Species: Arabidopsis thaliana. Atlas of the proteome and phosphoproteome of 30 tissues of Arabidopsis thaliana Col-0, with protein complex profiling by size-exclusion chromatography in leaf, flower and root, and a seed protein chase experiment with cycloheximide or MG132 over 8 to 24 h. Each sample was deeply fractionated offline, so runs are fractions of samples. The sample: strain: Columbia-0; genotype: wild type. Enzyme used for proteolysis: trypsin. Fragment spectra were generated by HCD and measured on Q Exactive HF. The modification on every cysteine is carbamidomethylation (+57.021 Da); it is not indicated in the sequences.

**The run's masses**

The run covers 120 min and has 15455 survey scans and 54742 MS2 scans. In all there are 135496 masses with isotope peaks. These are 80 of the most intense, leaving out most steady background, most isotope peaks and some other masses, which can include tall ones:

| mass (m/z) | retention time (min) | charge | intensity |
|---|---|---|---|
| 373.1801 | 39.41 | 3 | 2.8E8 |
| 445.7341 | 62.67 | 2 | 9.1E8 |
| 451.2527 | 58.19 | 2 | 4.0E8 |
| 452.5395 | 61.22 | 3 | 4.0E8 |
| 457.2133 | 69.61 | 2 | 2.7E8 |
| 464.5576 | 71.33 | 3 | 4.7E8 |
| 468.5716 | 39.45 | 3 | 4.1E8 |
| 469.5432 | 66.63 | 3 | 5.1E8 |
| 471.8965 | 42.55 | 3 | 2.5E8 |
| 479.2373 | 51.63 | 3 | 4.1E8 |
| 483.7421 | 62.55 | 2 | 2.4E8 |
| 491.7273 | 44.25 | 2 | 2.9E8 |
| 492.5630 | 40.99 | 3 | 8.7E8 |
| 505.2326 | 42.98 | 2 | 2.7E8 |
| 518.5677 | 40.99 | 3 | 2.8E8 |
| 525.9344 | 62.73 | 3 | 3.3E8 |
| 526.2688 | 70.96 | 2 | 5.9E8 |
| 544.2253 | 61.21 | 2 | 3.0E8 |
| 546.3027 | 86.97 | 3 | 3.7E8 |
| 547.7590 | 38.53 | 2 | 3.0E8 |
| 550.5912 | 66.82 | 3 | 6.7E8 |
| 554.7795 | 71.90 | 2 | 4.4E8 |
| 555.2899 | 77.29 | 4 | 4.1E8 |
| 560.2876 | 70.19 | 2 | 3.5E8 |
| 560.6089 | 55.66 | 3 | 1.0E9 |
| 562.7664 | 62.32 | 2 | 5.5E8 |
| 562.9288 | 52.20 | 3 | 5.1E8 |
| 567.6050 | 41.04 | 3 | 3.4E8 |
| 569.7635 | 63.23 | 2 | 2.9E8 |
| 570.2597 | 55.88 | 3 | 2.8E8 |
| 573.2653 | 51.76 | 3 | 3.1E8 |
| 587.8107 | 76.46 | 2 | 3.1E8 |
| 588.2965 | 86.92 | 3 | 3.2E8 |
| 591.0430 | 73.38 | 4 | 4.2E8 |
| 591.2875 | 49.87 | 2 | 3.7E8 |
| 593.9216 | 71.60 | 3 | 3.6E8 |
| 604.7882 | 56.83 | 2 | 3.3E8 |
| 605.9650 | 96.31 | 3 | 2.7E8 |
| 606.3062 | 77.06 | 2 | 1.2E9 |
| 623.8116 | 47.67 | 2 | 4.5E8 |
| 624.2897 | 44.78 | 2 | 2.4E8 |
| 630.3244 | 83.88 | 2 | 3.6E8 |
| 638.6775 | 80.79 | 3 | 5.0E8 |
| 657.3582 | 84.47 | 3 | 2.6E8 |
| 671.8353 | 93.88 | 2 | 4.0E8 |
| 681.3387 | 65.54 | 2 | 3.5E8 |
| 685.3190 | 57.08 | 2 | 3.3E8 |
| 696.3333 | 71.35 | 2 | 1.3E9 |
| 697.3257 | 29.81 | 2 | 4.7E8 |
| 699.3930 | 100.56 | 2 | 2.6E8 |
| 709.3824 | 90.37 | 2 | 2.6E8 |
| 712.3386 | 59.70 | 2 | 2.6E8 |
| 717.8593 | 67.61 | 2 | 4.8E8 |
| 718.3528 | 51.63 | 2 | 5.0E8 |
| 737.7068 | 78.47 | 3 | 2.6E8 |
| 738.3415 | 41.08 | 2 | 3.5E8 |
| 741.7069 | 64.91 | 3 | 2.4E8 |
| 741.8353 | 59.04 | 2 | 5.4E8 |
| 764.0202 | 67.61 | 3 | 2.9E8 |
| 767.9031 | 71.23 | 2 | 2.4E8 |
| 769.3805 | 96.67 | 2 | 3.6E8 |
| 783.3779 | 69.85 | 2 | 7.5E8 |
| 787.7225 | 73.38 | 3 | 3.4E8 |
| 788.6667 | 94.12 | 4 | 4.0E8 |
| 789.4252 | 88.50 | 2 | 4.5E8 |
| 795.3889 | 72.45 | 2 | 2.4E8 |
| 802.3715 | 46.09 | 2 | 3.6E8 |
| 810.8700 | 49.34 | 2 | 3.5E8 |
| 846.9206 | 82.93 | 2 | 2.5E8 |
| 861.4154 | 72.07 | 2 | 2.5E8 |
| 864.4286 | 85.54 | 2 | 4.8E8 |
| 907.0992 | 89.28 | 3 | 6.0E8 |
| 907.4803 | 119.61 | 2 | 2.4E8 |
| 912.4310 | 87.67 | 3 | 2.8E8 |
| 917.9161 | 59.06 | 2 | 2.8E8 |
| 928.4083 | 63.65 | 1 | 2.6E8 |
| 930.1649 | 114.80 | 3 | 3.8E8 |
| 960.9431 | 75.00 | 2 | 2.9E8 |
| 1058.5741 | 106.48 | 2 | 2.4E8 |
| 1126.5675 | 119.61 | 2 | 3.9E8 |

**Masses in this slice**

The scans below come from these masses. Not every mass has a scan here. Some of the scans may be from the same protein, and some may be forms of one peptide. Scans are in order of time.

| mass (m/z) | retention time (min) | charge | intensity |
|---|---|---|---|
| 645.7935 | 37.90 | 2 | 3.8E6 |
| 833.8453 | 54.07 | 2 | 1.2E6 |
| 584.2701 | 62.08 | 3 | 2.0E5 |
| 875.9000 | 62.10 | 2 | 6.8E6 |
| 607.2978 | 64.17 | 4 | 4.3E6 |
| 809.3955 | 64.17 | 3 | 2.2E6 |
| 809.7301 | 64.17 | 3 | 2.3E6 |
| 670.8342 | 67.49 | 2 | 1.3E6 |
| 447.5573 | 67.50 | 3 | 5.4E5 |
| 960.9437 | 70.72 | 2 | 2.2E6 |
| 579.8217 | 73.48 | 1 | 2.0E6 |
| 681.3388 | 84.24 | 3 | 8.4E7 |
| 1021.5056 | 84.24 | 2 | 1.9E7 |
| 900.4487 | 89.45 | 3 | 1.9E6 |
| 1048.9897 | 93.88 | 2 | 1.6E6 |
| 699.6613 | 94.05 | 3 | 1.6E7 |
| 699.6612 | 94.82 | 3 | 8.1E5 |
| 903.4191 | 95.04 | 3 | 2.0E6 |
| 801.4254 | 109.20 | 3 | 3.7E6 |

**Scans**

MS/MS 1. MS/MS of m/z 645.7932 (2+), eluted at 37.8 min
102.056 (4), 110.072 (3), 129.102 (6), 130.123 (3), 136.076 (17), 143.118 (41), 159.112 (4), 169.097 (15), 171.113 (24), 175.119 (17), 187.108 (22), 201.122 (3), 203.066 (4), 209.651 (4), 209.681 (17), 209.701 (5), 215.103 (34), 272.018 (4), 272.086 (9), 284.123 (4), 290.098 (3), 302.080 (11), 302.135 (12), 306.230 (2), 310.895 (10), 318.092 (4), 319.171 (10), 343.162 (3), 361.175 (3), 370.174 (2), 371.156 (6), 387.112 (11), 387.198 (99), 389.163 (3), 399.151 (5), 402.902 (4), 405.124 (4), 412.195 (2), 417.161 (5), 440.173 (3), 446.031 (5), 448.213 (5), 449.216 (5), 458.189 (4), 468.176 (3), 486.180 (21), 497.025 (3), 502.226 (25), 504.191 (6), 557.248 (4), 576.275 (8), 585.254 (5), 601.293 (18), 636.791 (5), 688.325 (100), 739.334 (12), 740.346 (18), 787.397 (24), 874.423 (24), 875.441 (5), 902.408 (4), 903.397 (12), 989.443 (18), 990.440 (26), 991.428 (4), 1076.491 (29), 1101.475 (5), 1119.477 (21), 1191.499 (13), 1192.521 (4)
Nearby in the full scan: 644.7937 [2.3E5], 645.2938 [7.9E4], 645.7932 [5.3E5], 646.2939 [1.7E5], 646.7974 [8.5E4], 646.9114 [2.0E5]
Putative peptide: VDSDSVSVDPDR (confident, 99%)
Source protein: Flavin-containing monooxygenase FMO GS-OX-like 1 (At1g12160, Q9FWW6)
Matched peaks:
175.119	y1 +R
387.198	y3 +PD
502.226	y4 +D
601.293	y5 +V
688.325	y6 +S
787.397	y7 +V
874.423	y8 +S
989.443	y9 +D
1076.491	y10 +S
1191.499	y11 +D
215.103	b2 +VD
302.135	b3 +S
417.161	b4 +D
504.191	b5 +S
370.174	y3-NH3
284.123	b3-H2O
399.151	b4-H2O
486.180	b5-H2O
585.254	b6-H2O
187.108	a2
389.163	a4
636.791	precursor-H2O++
203.066	internal DS
272.086	internal SDS-H2O
290.098	internal SDS
318.092	internal DSD
405.124	internal DSDS

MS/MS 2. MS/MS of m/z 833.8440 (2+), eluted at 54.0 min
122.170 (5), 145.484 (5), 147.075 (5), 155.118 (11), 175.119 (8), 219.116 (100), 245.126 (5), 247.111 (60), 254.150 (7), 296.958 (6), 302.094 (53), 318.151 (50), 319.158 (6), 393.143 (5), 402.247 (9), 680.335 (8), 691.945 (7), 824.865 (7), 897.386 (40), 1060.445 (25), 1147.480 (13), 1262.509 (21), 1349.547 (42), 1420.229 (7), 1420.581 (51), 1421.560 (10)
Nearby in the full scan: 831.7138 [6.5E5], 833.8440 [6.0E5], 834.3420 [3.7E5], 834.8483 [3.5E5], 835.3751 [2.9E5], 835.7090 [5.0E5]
Putative peptide: M[Oxidation]VASDSYGCYDNLR (confident, 99%)
Source protein: Flavin-containing monooxygenase FMO GS-OX-like 1 (At1g12160, Q9FWW6)
Matched peaks:
175.119	y1 +R
402.247	y3 +NL
680.335	y5 +YD
897.386	y7 +GC
1060.445	y8 +Y
1147.480	y9 +S
1262.509	y10 +D
1349.547	y11 +S
1420.581	y12 +A
247.111	b2 +M[Oxidation]V
318.151	b3 +A
254.150	b3-CH4SO
219.116	a2
393.143	internal YDN

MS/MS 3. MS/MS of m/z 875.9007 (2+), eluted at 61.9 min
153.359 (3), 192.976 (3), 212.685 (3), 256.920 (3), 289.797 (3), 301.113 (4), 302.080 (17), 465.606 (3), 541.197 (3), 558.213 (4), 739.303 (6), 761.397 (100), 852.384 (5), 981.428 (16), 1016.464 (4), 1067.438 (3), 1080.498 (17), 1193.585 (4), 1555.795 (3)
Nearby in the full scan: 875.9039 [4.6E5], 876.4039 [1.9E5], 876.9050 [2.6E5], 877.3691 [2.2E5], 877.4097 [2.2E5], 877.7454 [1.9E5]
Putative peptide: AGDGQEIVELTDSNM[Oxidation]R (fairly confident, 90%)
Source protein: Methionine S-methyltransferase (MMT1, Q9LTB2)
Matched peaks:
739.303	y6
852.384	y7 +L
981.428	y8 +E
1080.498	y9 +V
1193.585	y10 +I
301.113	b4
558.213	b6 +QE

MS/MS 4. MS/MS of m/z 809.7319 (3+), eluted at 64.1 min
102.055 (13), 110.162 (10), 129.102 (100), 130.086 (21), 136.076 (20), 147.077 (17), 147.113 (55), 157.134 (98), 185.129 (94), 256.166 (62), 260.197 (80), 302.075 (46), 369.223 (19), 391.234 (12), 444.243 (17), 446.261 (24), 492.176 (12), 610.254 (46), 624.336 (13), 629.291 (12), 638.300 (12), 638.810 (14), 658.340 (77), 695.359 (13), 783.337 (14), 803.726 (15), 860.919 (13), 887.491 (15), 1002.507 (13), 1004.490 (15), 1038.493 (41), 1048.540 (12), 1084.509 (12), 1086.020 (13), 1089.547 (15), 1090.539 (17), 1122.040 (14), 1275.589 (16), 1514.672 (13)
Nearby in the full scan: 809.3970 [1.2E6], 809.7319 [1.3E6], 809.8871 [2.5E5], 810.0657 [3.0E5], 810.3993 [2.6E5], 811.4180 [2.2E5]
Putative peptide: ALAYKDNFDLGESDTKPDGELK selected as M+1 (confident, 99%)
Source protein: DUF4057 domain-containing protein (AN1_LOCUS3563, A0A654EFG8)
Matched peaks:
147.113	y1 +K
260.197	y2 +L
446.261	y4 +GE
658.340	y6 +PD
887.491	y8 +TK
444.243	y8++
1002.507	y9 +D
1089.547	y10 +S
1275.589	y12 +GE
638.300	y12++
1004.490	y18++
1086.020	y19++ +Y
185.129	b2 +AL
256.166	b3 +A
1038.493	b9
129.102	y1-H2O
130.086	y1-NH3
629.291	y12-H2O++
157.134	a2
803.726	precursor-NH3+++
492.176	internal DNFD
102.055	imm E
136.076	imm Y

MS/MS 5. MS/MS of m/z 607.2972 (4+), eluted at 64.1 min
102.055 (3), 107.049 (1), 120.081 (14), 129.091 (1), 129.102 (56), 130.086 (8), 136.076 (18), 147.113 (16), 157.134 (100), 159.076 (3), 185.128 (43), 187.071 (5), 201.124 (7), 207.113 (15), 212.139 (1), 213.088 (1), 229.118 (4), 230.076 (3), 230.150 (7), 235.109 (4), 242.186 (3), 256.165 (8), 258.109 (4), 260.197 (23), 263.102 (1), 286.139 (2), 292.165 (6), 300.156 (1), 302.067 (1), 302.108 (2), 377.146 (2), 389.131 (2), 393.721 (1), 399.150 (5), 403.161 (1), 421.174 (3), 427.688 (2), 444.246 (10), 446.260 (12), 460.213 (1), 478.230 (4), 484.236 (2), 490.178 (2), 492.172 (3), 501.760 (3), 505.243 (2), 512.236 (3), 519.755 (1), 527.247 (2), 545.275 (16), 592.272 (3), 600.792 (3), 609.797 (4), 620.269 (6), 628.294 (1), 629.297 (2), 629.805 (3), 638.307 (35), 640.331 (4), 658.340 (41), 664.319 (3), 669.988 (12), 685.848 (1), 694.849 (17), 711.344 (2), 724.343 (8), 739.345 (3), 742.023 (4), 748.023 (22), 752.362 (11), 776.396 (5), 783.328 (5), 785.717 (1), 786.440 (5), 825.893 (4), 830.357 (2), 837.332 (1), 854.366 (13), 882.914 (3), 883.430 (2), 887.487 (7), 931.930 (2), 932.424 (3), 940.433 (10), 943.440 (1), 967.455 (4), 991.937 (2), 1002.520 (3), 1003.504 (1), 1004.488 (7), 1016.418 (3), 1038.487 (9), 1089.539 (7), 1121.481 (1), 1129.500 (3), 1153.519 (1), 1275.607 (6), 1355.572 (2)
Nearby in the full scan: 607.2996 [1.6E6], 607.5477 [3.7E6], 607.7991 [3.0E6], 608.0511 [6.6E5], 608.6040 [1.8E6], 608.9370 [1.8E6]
Putative peptide: ALAYKDNFDLGESDTKPDGELK (confident, 99%)
Source protein: DUF4057 domain-containing protein (AN1_LOCUS3563, A0A654EFG8)
Matched peaks:
147.113	y1 +K
260.197	y2 +L
446.260	y4 +GE
658.340	y6 +PD
786.440	y7 +K
393.721	y7++
887.487	y8 +T
444.246	y8++
501.760	y9++ +D
1089.539	y10 +S
545.275	y10++
609.797	y11++ +E
1275.607	y12 +G
638.307	y12++
694.849	y13++ +L
752.362	y14++ +D
825.893	y15++ +F
882.914	y16++ +N
940.433	y17++ +D
1004.488	y18++ +K
669.988	y18+++
724.343	y19+++ +Y
748.023	y20+++ +A
785.717	y21+++ +L
185.128	b2 +AL
256.165	b3 +A
776.396	b7
1038.487	b9 +FD
129.102	y1-H2O
130.086	y1-NH3
242.186	y2-H2O
640.331	y6-H2O
600.792	y11-H2O++
629.297	y12-H2O++
685.848	y13-H2O++
157.134	a2
159.076	internal GE-CO
187.071	internal GE
201.124	internal DL-CO
207.113	internal AY-CO
212.139	internal TK-H2O
213.088	internal PD
229.118	internal DL
230.076	internal DN
230.150	internal TK
235.109	internal AY
263.102	internal FD
286.139	internal DLG
292.165	internal YK
300.156	internal LGE
377.146	internal DNF
389.131	internal GESD
399.150	internal PDGE
478.230	internal AYKD
492.172	internal DNFD
505.243	internal KDNF
512.236	internal PDGEL
102.055	imm E
120.081	imm F
136.076	imm Y

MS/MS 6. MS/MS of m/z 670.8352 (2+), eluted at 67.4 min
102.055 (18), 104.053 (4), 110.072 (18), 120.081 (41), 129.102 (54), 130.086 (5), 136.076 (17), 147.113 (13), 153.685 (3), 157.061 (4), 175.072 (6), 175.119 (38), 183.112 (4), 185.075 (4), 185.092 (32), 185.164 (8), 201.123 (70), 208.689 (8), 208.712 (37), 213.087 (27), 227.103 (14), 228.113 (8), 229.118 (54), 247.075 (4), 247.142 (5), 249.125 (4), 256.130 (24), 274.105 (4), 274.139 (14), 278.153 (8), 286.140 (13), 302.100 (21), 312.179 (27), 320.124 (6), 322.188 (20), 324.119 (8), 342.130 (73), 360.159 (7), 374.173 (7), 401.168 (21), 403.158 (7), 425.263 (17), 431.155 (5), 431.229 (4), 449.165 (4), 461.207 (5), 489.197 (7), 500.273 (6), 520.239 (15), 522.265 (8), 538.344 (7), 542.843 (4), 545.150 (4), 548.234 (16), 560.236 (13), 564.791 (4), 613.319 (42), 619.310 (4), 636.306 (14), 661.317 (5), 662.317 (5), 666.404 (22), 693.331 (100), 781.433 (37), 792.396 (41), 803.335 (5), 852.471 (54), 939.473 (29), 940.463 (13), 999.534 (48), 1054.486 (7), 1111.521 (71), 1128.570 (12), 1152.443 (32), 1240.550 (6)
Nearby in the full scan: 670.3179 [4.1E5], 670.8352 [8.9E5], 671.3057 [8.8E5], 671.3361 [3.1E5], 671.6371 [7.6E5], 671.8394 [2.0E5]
Putative peptide: DPEFADQLIHR (confident, 99%)
Source protein: Telomere repeat-binding factor 5 (At1g72740, F4IEY4)
Matched peaks:
175.119	y1 +R
312.179	y2 +H
425.263	y3 +I
538.344	y4 +L
666.404	y5 +Q
781.433	y6 +D
852.471	y7 +A
999.534	y8 +F
500.273	y8++
1128.570	y9 +E
564.791	y9++
613.319	y10++ +P
213.087	b2 +DP
342.130	b3 +E
489.197	b4 +F
560.236	b5 +A
324.119	b3-H2O
185.092	a2
662.317	precursor-NH3++
374.173	internal PEF
102.055	imm E
110.072	imm H
120.081	imm F
Another precursor seems to contribute: VEGDFVGNAEFR (2+, m/z 670.32): b2 229.118, b3 286.140, y2 322.188, b4 401.168, y4 522.265, b5 548.234, y5 636.306, y6 693.331, y7 792.396, y8 939.473, y10 1111.521, y11 1240.550

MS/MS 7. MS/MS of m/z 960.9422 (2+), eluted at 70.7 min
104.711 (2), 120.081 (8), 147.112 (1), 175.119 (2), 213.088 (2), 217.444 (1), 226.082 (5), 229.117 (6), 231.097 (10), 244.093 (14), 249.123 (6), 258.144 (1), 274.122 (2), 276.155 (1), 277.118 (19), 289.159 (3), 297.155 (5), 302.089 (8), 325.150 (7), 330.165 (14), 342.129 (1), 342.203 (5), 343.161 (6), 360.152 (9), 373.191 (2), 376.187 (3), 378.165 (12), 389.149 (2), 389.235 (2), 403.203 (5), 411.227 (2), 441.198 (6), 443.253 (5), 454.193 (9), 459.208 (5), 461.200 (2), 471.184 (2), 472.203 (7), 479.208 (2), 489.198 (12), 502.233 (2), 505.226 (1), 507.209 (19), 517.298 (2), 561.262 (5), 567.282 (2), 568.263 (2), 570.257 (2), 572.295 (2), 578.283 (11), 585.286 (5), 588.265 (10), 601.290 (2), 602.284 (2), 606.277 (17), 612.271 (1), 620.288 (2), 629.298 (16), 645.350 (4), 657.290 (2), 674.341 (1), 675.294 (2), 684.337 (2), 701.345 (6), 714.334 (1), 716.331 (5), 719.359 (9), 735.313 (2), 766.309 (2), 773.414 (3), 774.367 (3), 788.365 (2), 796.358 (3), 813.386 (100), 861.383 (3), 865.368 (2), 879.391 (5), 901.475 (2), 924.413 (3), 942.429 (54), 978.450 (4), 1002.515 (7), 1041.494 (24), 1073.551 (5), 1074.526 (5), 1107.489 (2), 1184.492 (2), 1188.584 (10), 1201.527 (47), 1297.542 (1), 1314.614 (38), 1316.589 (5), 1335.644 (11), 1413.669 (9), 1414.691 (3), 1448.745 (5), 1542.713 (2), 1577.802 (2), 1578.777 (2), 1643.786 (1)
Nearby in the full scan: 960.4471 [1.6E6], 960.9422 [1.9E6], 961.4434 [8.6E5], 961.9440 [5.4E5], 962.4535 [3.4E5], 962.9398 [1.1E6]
Putative peptide: FETEVLCVEPSPENNR selected as M+1 (confident, 99%)
Source protein: Flavin-containing monooxygenase FMO GS-OX-like 1 (At1g12160, Q9FWW6)
Matched peaks:
175.119	y1 +R
289.159	y2 +N
403.203	y3 +N
629.298	y5 +PE
716.331	y6 +S
813.386	y7 +P
942.429	y8 +E
1041.494	y9 +V
1201.527	y10 +C
1314.614	y11 +L
1413.669	y12 +V
1542.713	y13 +E
1643.786	y14 +T
277.118	b2 +FE
378.165	b3 +T
507.209	b4 +E
606.277	b5 +V
719.359	b6 +L
879.391	b7 +C
978.450	b8 +V
1107.489	b9 +E
612.271	y5-NH3
796.358	y7-NH3
924.413	y8-H2O
1184.492	y10-NH3
360.152	b3-H2O
489.198	b4-H2O
588.265	b5-H2O
701.345	b6-H2O
861.383	b7-H2O
249.123	a2
578.283	a5
213.088	internal ET-H2O
226.082	internal EN-H2O
229.117	internal EV
231.097	internal ET
244.093	internal EN
274.122	internal LC
330.165	internal TEV
342.203	internal EVL
373.191	internal VLC
389.149	internal CVE
459.208	internal ETEV
502.233	internal EVLC
120.081	imm F

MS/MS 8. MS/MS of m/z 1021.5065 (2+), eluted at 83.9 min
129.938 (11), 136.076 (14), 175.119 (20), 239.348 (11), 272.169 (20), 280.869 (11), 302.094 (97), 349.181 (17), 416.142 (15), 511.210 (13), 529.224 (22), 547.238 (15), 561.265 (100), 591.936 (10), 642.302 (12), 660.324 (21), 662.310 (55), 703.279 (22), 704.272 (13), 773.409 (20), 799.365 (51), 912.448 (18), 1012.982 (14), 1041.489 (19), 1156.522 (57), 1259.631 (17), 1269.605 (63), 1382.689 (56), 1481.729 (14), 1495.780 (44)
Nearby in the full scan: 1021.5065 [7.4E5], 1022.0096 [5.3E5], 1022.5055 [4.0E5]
Putative peptide: SSDGSILLIDEIHTPDSSR (confident, 99%)
Source protein: Phosphoribosylaminoimidazole-succinocarboxamide synthase, chloroplastic (PUR7, P38025)
Matched peaks:
175.119	y1 +R
349.181	y3 +SS
561.265	y5 +PD
662.310	y6 +T
799.365	y7 +H
912.448	y8 +I
1041.489	y9 +E
1156.522	y10 +D
1269.605	y11 +I
1382.689	y12 +L
1495.780	y13 +L
547.238	b6
660.324	b7 +L
773.409	b8 +L
1481.729	b14
416.142	b5-H2O
529.224	b6-H2O
642.302	b7-H2O
1012.982	precursor-NH3++

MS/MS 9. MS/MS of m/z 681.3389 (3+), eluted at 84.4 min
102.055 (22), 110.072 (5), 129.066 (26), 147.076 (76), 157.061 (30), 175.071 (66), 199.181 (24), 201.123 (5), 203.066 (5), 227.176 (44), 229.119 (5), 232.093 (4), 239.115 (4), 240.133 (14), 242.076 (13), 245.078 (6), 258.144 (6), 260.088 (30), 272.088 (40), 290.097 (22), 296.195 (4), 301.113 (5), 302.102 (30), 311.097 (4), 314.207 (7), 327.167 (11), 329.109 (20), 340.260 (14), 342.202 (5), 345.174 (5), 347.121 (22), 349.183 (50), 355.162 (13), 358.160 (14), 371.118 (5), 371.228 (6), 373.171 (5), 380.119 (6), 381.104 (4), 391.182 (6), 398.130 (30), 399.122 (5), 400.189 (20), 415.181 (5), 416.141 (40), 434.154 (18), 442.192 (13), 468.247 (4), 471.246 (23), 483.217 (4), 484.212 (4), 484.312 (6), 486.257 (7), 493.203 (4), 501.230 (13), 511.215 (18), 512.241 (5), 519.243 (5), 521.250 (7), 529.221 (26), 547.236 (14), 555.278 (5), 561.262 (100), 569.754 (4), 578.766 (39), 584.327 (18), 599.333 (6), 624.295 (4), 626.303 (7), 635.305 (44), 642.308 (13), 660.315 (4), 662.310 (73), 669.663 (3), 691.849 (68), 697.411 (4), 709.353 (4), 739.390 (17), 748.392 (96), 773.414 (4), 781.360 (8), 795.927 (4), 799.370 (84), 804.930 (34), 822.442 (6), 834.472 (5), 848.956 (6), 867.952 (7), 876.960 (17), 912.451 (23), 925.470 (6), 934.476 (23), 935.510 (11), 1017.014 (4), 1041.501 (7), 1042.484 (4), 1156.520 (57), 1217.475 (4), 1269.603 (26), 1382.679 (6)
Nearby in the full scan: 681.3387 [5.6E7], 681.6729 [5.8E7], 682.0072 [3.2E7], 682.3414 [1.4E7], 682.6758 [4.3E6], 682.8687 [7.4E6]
The same neutral mass as scan 8, in a different charge state and at about the same time. Recurring here: that scan's y5, y6, y7, y8, y9, y10, y11 and y12.
Putative peptide: SSDGSILLIDEIHTPDSSR (confident, 99%)
Source protein: Phosphoribosylaminoimidazole-succinocarboxamide synthase, chloroplastic (PUR7, P38025)
Matched peaks:
349.183	y3 +SSR
561.262	y5 +PD
662.310	y6 +T
799.370	y7 +H
400.189	y7++
912.451	y8 +I
1041.501	y9 +E
521.250	y9++
1156.520	y10 +D
578.766	y10++
1269.603	y11 +I
635.305	y11++
1382.679	y12 +L
691.849	y12++
748.392	y13++ +L
804.930	y14++ +I
876.960	y16++ +GS
934.476	y17++ +D
175.071	b2 +SS
290.097	b3 +D
347.121	b4 +G
434.154	b5 +S
547.236	b6 +I
660.315	b7 +L
773.414	b8 +L
781.360	y7-H2O
391.182	y7-H2O++
512.241	y9-H2O++
569.754	y10-H2O++
626.303	y11-H2O++
739.390	y13-H2O++
795.927	y14-H2O++
867.952	y16-H2O++
925.470	y17-H2O++
157.061	b2-H2O
272.088	b3-H2O
329.109	b4-H2O
416.141	b5-H2O
529.221	b6-H2O
642.308	b7-H2O
147.076	a2
519.243	a6
199.181	internal IL-CO
201.123	internal SI
203.066	internal SD
227.176	internal IL
229.119	internal ID
239.115	internal HT
240.133	internal GSI-H2O
242.076	internal SDG-H2O
245.078	internal DE
258.144	internal GSI
260.088	internal SDG
296.195	internal SIL-H2O
314.207	internal SIL
340.260	internal ILL
342.202	internal LID
358.160	internal IDE
371.228	internal GSIL
373.171	internal DGSI
471.246	internal LIDE
102.055	imm E
110.072	imm H

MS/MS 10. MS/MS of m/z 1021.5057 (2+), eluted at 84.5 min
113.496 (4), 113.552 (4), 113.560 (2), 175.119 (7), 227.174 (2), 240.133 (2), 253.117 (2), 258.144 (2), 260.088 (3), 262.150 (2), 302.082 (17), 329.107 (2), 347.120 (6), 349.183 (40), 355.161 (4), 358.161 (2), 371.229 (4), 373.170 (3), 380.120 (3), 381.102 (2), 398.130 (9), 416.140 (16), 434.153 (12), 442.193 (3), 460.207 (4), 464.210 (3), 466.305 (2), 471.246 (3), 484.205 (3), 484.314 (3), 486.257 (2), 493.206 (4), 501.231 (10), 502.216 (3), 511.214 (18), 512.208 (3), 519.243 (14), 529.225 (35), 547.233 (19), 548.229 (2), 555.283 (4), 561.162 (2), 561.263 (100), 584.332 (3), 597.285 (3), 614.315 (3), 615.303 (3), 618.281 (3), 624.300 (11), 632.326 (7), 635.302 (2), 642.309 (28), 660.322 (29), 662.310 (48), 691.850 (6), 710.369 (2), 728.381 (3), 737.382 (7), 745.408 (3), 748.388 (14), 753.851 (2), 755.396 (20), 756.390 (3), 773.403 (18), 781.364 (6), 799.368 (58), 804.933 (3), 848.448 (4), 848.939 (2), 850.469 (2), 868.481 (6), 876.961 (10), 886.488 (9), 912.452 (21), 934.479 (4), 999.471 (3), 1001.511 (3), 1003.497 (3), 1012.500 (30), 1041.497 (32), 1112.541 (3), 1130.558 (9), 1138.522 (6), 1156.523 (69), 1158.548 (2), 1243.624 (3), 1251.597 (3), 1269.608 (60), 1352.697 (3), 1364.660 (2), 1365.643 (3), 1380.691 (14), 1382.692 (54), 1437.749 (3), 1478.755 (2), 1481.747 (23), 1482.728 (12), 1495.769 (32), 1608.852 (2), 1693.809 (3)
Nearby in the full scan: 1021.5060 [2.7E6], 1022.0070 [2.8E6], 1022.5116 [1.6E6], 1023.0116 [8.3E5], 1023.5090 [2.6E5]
Same precursor as scan 8. Recurring here: that scan's y6, y7, y8, y9, y10, y11, y12 and y13.
Putative peptide: SSDGSILLIDEIHTPDSSR (confident, 99%)
Source protein: Phosphoribosylaminoimidazole-succinocarboxamide synthase, chloroplastic (PUR7, P38025)
Matched peaks:
175.119	y1 +R
262.150	y2 +S
349.183	y3 +S
464.210	y4 +D
561.263	y5 +P
662.310	y6 +T
799.368	y7 +H
912.452	y8 +I
1041.497	y9 +E
1156.523	y10 +D
1269.608	y11 +I
635.302	y11++
1382.692	y12 +L
691.850	y12++
1495.769	y13 +L
748.388	y13++
1608.852	y14 +I
804.933	y14++
848.448	y15++ +S
876.961	y16++ +G
934.479	y17++ +D
347.120	b4
434.153	b5 +S
547.233	b6 +I
660.322	b7 +L
773.403	b8 +L
886.488	b9 +I
1001.511	b10 +D
1130.558	b11 +E
1380.691	b13 +IH
1481.747	b14 +T
1693.809	b16 +PD
781.364	y7-H2O
1138.522	y10-H2O
1251.597	y11-H2O
1478.755	y13-NH3
329.107	b4-H2O
416.140	b5-H2O
529.225	b6-H2O
642.309	b7-H2O
755.396	b8-H2O
868.481	b9-H2O
1112.541	b11-H2O
519.243	a6
632.326	a7
745.408	a8
1352.697	a13
1012.500	precursor-H2O++
227.174	internal IL
240.133	internal GSI-H2O
258.144	internal GSI
260.088	internal SDG
358.161	internal IDE
371.229	internal GSIL
373.170	internal DGSI
471.246	internal LIDE

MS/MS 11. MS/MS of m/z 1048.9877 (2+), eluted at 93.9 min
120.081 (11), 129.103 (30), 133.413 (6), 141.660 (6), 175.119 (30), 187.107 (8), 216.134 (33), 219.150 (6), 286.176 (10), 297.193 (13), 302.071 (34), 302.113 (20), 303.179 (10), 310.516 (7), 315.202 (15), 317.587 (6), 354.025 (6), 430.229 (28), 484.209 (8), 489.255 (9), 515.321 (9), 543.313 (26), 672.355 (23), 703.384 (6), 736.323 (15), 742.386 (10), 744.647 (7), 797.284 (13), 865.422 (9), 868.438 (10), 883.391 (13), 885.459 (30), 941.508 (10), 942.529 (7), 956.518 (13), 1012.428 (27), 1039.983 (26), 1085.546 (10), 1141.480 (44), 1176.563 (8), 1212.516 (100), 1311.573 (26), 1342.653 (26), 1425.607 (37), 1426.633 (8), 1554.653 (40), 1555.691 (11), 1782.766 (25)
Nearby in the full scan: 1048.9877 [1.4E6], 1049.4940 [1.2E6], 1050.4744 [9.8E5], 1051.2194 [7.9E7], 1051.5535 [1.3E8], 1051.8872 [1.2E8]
Putative peptide: SKVDIENVAEEFSCWQR (confident, 99%)
Source protein: Putative transferase At4g12130, mitochondrial (At4g12130, Q8L733)
Matched peaks:
175.119	y1 +R
303.179	y2 +Q
489.255	y3 +W
736.323	y5 +SC
883.391	y6 +F
1012.428	y7 +E
1141.480	y8 +E
1212.516	y9 +A
1311.573	y10 +V
1425.607	y11 +N
1554.653	y12 +E
1782.766	y14 +DI
216.134	b2 +SK
315.202	b3 +V
430.229	b4 +D
543.313	b5 +I
672.355	b6 +E
885.459	b8 +NV
956.518	b9 +A
1085.546	b10 +E
297.193	b3-H2O
868.438	b8-NH3
515.321	a5
1039.983	precursor-H2O++
120.081	imm F

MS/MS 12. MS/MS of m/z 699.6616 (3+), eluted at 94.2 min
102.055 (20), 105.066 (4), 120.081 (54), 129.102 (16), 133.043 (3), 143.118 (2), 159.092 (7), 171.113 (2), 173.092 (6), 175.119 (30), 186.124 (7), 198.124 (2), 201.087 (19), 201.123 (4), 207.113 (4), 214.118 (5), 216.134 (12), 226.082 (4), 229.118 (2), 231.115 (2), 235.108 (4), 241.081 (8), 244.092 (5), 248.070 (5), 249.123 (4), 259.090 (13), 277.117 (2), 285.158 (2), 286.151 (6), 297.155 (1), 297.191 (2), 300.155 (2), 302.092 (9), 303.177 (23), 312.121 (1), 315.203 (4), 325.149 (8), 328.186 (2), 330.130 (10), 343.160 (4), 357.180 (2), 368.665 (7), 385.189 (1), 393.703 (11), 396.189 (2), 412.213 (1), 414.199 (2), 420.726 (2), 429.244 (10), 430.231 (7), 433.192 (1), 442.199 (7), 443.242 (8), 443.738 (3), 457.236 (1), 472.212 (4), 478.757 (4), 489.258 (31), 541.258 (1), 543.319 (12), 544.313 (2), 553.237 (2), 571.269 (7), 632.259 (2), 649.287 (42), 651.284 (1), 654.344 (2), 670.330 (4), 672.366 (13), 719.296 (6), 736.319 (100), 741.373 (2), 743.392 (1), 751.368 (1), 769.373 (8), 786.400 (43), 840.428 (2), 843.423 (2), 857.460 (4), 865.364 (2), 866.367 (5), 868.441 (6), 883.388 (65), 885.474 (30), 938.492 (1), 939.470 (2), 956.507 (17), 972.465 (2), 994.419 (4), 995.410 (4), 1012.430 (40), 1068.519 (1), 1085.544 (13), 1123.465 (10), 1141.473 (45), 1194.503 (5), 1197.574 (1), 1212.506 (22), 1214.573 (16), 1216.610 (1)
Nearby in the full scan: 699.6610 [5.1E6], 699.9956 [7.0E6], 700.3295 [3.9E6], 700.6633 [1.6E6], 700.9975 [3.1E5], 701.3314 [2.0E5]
Same neutral mass as scan 11, at another charge and at about the same time. Recurring here: that scan's y1, y2, y3, y5, y6, y7, y8 and y9.
Putative peptide: SKVDIENVAEEFSCWQR (confident, 98%)
Source protein: Putative transferase At4g12130, mitochondrial (At4g12130, Q8L733)
Matched peaks:
175.119	y1 +R
303.177	y2 +Q
489.258	y3 +W
649.287	y4 +C
325.149	y4++
736.319	y5 +S
368.665	y5++
883.388	y6 +F
442.199	y6++
1012.430	y7 +E
1141.473	y8 +E
1212.506	y9 +A
216.134	b2 +SK
315.203	b3 +V
430.231	b4 +D
543.319	b5 +I
786.400	b7 +EN
393.703	b7++
885.474	b8 +V
443.242	b8++
956.507	b9 +A
478.757	b9++
1085.544	b10 +E
286.151	y2-NH3
632.259	y4-NH3
719.296	y5-NH3
866.367	y6-NH3
433.192	y6-H2O++
994.419	y7-H2O
995.410	y7-NH3
1123.465	y8-H2O
1194.503	y9-H2O
198.124	b2-H2O
297.191	b3-H2O
654.344	b6-H2O
769.373	b7-NH3
385.189	b7-NH3++
868.441	b8-NH3
938.492	b9-H2O
939.470	b9-NH3
1068.519	b10-NH3
1197.574	b11-NH3
143.118	internal VA-CO
171.113	internal VA
173.092	internal AE-CO
186.124	internal NV-CO
201.087	internal AE
201.123	internal DI-CO
207.113	internal FS-CO
214.118	internal NV
226.082	internal EN-H2O
229.118	internal DI
235.108	internal FS
244.092	internal EN
248.070	internal SC
249.123	internal EF-CO
277.117	internal EF
285.158	internal NVA
300.155	internal VAE
312.121	internal AEE-H2O
328.186	internal VDI
330.130	internal AEE
343.160	internal ENV
357.180	internal IEN
414.199	internal ENVA
102.055	imm E
120.081	imm F
133.043	imm C(cam)
159.092	imm W

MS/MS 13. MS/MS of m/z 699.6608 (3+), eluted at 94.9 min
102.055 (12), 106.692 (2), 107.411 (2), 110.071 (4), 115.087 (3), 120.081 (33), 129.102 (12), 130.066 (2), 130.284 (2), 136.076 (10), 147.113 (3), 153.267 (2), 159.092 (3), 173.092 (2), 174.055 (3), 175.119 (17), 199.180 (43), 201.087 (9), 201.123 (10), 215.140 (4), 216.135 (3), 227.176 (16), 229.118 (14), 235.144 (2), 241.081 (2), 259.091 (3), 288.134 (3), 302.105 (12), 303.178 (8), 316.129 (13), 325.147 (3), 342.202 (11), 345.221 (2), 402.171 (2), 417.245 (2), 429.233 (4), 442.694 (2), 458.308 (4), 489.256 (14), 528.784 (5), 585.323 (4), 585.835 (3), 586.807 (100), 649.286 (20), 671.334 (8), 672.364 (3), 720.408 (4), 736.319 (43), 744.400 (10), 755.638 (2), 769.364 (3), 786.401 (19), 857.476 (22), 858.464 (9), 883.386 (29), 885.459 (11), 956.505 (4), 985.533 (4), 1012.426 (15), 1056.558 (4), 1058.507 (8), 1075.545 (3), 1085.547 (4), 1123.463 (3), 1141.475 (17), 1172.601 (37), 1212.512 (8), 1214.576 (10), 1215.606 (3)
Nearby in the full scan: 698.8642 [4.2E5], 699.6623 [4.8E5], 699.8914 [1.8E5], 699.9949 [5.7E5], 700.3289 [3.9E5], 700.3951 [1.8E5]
Same neutral mass as scan 11, in a different charge state. The peaks in common include that scan's y1, y2, y3, y5, y6, y7, y8 and y9.
Putative peptide: SKVDIENVAEEFSCWQR (confident, 98%)
Source protein: Putative transferase At4g12130, mitochondrial (At4g12130, Q8L733)
Matched peaks:
175.119	y1 +R
303.178	y2 +Q
489.256	y3 +W
649.286	y4 +C
325.147	y4++
736.319	y5 +S
883.386	y6 +F
1012.426	y7 +E
1141.475	y8 +E
1212.512	y9 +A
216.135	b2 +SK
672.364	b6
786.401	b7 +N
885.459	b8 +V
956.505	b9 +A
1085.547	b10 +E
1214.576	b11 +E
1123.463	y8-H2O
769.364	b7-NH3
857.476	a8
102.055	imm E
120.081	imm F
159.092	imm W

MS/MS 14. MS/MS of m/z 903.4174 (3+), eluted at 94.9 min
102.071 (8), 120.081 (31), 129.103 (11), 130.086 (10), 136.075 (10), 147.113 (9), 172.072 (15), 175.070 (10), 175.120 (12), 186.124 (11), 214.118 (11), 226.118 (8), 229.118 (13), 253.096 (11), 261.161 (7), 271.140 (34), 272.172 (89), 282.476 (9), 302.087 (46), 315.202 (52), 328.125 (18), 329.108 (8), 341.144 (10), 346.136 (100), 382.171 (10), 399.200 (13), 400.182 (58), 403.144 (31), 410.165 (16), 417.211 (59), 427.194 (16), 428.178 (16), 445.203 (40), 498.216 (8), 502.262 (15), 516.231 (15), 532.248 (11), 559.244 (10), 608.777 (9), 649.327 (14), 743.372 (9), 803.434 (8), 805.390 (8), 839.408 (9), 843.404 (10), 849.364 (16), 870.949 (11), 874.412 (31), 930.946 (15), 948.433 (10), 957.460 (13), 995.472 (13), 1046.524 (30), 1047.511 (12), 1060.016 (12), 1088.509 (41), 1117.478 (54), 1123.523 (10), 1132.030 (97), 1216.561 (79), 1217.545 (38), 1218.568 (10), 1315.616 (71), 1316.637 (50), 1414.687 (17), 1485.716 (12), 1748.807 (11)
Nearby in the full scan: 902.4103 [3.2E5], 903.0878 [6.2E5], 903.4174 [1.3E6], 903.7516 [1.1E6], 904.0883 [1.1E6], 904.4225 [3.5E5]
Putative peptide: SSNGVSGEEIFDAVVVCNGHFTEPR selected as M+1 (confident, 99%)
Source protein: Flavin-containing monooxygenase FMO GS-OX-like 1 (At1g12160, Q9FWW6)
Matched peaks:
175.120	y1 +R
272.172	y2 +P
502.262	y4 +TE
649.327	y5 +F
843.404	y7 +GH
957.460	y8 +N
1117.478	y9 +C
559.244	y9++
1216.561	y10 +V
608.777	y10++
1315.616	y11 +V
1414.687	y12 +V
1485.716	y13 +A
743.372	y13++
874.412	y15++ +FD
930.946	y16++ +I
995.472	y17++ +E
1060.016	y18++ +E
1088.509	y19++ +G
1132.030	y20++ +S
175.070	b2 +SS
346.136	b4 +NG
445.203	b5 +V
1123.523	y20-NH3++
328.125	b4-H2O
329.108	b4-NH3
427.194	b5-H2O
428.178	b5-NH3
417.211	a5
172.072	internal NG
261.161	internal IF
271.140	internal NGV
403.144	internal SGEE
120.081	imm F

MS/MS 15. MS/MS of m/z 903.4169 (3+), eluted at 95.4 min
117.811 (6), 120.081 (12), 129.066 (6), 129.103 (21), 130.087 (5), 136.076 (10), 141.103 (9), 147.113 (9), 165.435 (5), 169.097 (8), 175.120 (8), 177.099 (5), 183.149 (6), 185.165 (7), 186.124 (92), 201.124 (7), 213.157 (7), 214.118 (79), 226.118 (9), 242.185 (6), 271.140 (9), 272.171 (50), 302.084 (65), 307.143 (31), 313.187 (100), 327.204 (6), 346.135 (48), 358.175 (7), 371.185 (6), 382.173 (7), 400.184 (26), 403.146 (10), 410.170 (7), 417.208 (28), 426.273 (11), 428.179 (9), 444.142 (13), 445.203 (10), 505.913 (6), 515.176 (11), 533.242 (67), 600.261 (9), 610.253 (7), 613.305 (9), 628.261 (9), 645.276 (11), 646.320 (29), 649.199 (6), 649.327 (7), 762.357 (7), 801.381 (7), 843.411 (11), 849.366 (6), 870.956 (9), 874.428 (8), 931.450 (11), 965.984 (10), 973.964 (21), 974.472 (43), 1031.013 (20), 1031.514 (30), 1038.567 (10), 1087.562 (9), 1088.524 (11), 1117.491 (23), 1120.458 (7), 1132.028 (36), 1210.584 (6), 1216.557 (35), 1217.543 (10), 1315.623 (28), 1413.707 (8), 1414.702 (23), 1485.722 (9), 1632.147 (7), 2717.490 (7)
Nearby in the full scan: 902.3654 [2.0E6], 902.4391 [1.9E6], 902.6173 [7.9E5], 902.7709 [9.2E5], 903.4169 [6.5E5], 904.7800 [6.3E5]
Putative peptide: SSNGVSGEEIFDAVVVCNGHFTEPR selected as M+1 (confident, 98%)
Source protein: Flavin-containing monooxygenase FMO GS-OX-like 1 (At1g12160, Q9FWW6)
Matched peaks:
175.120	y1 +R
272.171	y2 +P
649.327	y5 +FTE
843.411	y7 +GH
1117.491	y9 +CN
1216.557	y10 +V
1315.623	y11 +V
1414.702	y12 +V
1485.722	y13 +A
874.428	y15++ +FD
1088.524	y19++
1132.028	y20++ +S
346.135	b4
445.203	b5 +V
600.261	y10-NH3++
428.179	b5-NH3
417.208	a5
271.140	internal NGV
358.175	internal SNGV
403.146	internal SGEE
120.081	imm F

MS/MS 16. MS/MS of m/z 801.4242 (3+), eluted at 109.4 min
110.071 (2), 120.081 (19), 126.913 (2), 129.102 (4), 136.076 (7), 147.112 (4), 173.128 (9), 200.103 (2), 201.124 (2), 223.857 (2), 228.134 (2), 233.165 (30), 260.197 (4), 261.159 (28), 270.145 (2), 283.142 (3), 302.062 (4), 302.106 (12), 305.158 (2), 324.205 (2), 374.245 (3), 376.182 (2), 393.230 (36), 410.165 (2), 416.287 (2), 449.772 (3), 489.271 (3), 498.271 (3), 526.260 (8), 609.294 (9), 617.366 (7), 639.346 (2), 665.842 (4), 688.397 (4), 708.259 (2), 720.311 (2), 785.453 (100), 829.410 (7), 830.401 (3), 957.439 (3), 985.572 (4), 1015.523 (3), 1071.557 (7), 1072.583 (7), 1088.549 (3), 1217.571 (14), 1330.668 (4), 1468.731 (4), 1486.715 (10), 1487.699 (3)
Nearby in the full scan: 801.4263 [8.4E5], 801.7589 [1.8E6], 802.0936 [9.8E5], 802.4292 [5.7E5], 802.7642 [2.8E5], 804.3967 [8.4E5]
Putative peptide: LFLDISDHFELSSLPASNGVLK (confident, 99%)
Source protein: Methionine S-methyltransferase (MMT1, Q9LTB2)
Matched peaks:
147.112	y1 +K
260.197	y2 +L
416.287	y4 +GV
617.366	y6 +SN
688.397	y7 +A
785.453	y8 +P
393.230	y8++
449.772	y9++ +L
985.572	y10 +S
1071.557	y20++
261.159	b2 +LF
374.245	b3 +L
489.271	b4 +D
1088.549	b9
1217.571	b10 +E
609.294	b10++
1330.668	b11 +L
665.842	b11++
129.102	y1-H2O
1486.715	b13-H2O
233.165	a2
173.128	internal IS-CO
201.124	internal IS
526.260	internal PASNGV
110.071	imm H
120.081	imm F

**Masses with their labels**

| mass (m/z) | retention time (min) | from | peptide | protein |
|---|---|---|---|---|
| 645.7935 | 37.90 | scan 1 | VDSDSVSVDPDR | At1g12160 |
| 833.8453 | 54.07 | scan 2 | M[Oxidation]VASDSYGCYDNLR | At1g12160 |
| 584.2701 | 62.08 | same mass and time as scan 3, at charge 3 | AGDGQEIVELTDSNM[Oxidation]R | MMT1 |
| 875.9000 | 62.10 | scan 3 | AGDGQEIVELTDSNM[Oxidation]R | MMT1 |
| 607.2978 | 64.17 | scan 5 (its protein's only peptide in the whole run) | ALAYKDNFDLGESDTKPDGELK | DUF4057 domain-containing protein (A0A654EFG8) (rests on one peptide) |
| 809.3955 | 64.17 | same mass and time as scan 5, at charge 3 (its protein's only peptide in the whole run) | ALAYKDNFDLGESDTKPDGELK | DUF4057 domain-containing protein (A0A654EFG8) (rests on one peptide) |
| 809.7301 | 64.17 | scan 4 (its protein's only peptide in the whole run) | ALAYKDNFDLGESDTKPDGELK selected as M+1 | DUF4057 domain-containing protein (A0A654EFG8) (rests on one peptide) |
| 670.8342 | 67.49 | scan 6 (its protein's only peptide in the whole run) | DPEFADQLIHR | At1g72740 (rests on one peptide) |
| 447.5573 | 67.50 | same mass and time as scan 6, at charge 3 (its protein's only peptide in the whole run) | DPEFADQLIHR | At1g72740 (rests on one peptide) |
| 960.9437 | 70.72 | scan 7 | FETEVLCVEPSPENNR selected as M+1 | At1g12160 |
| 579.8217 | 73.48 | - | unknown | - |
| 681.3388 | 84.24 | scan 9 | SSDGSILLIDEIHTPDSSR | PUR7 |
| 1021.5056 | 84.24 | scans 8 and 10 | SSDGSILLIDEIHTPDSSR | PUR7 |
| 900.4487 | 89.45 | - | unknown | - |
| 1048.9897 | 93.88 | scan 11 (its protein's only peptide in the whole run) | SKVDIENVAEEFSCWQR | At4g12130 (rests on one peptide) |
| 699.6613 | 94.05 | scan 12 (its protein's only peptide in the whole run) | SKVDIENVAEEFSCWQR | At4g12130 (rests on one peptide) |
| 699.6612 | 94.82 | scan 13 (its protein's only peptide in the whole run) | SKVDIENVAEEFSCWQR | At4g12130 (rests on one peptide) |
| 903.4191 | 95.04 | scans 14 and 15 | SSNGVSGEEIFDAVVVCNGHFTEPR selected as M+1 | At1g12160 |
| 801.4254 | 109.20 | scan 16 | LFLDISDHFELSSLPASNGVLK | MMT1 |

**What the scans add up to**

- Scans 1, 2, 7, 14 and 15: 4 peptides of Flavin-containing monooxygenase FMO GS-OX-like 1 (At1g12160, Q9FWW6). These scans cover residues 54-65, 129-144, 152-176 and 236-249 of its 468 residues.
- Scans 3 and 16: 2 peptides of Methionine S-methyltransferase (MMT1, Q9LTB2). These scans cover residues 555-576 and 1006-1021 of its 1071 residues.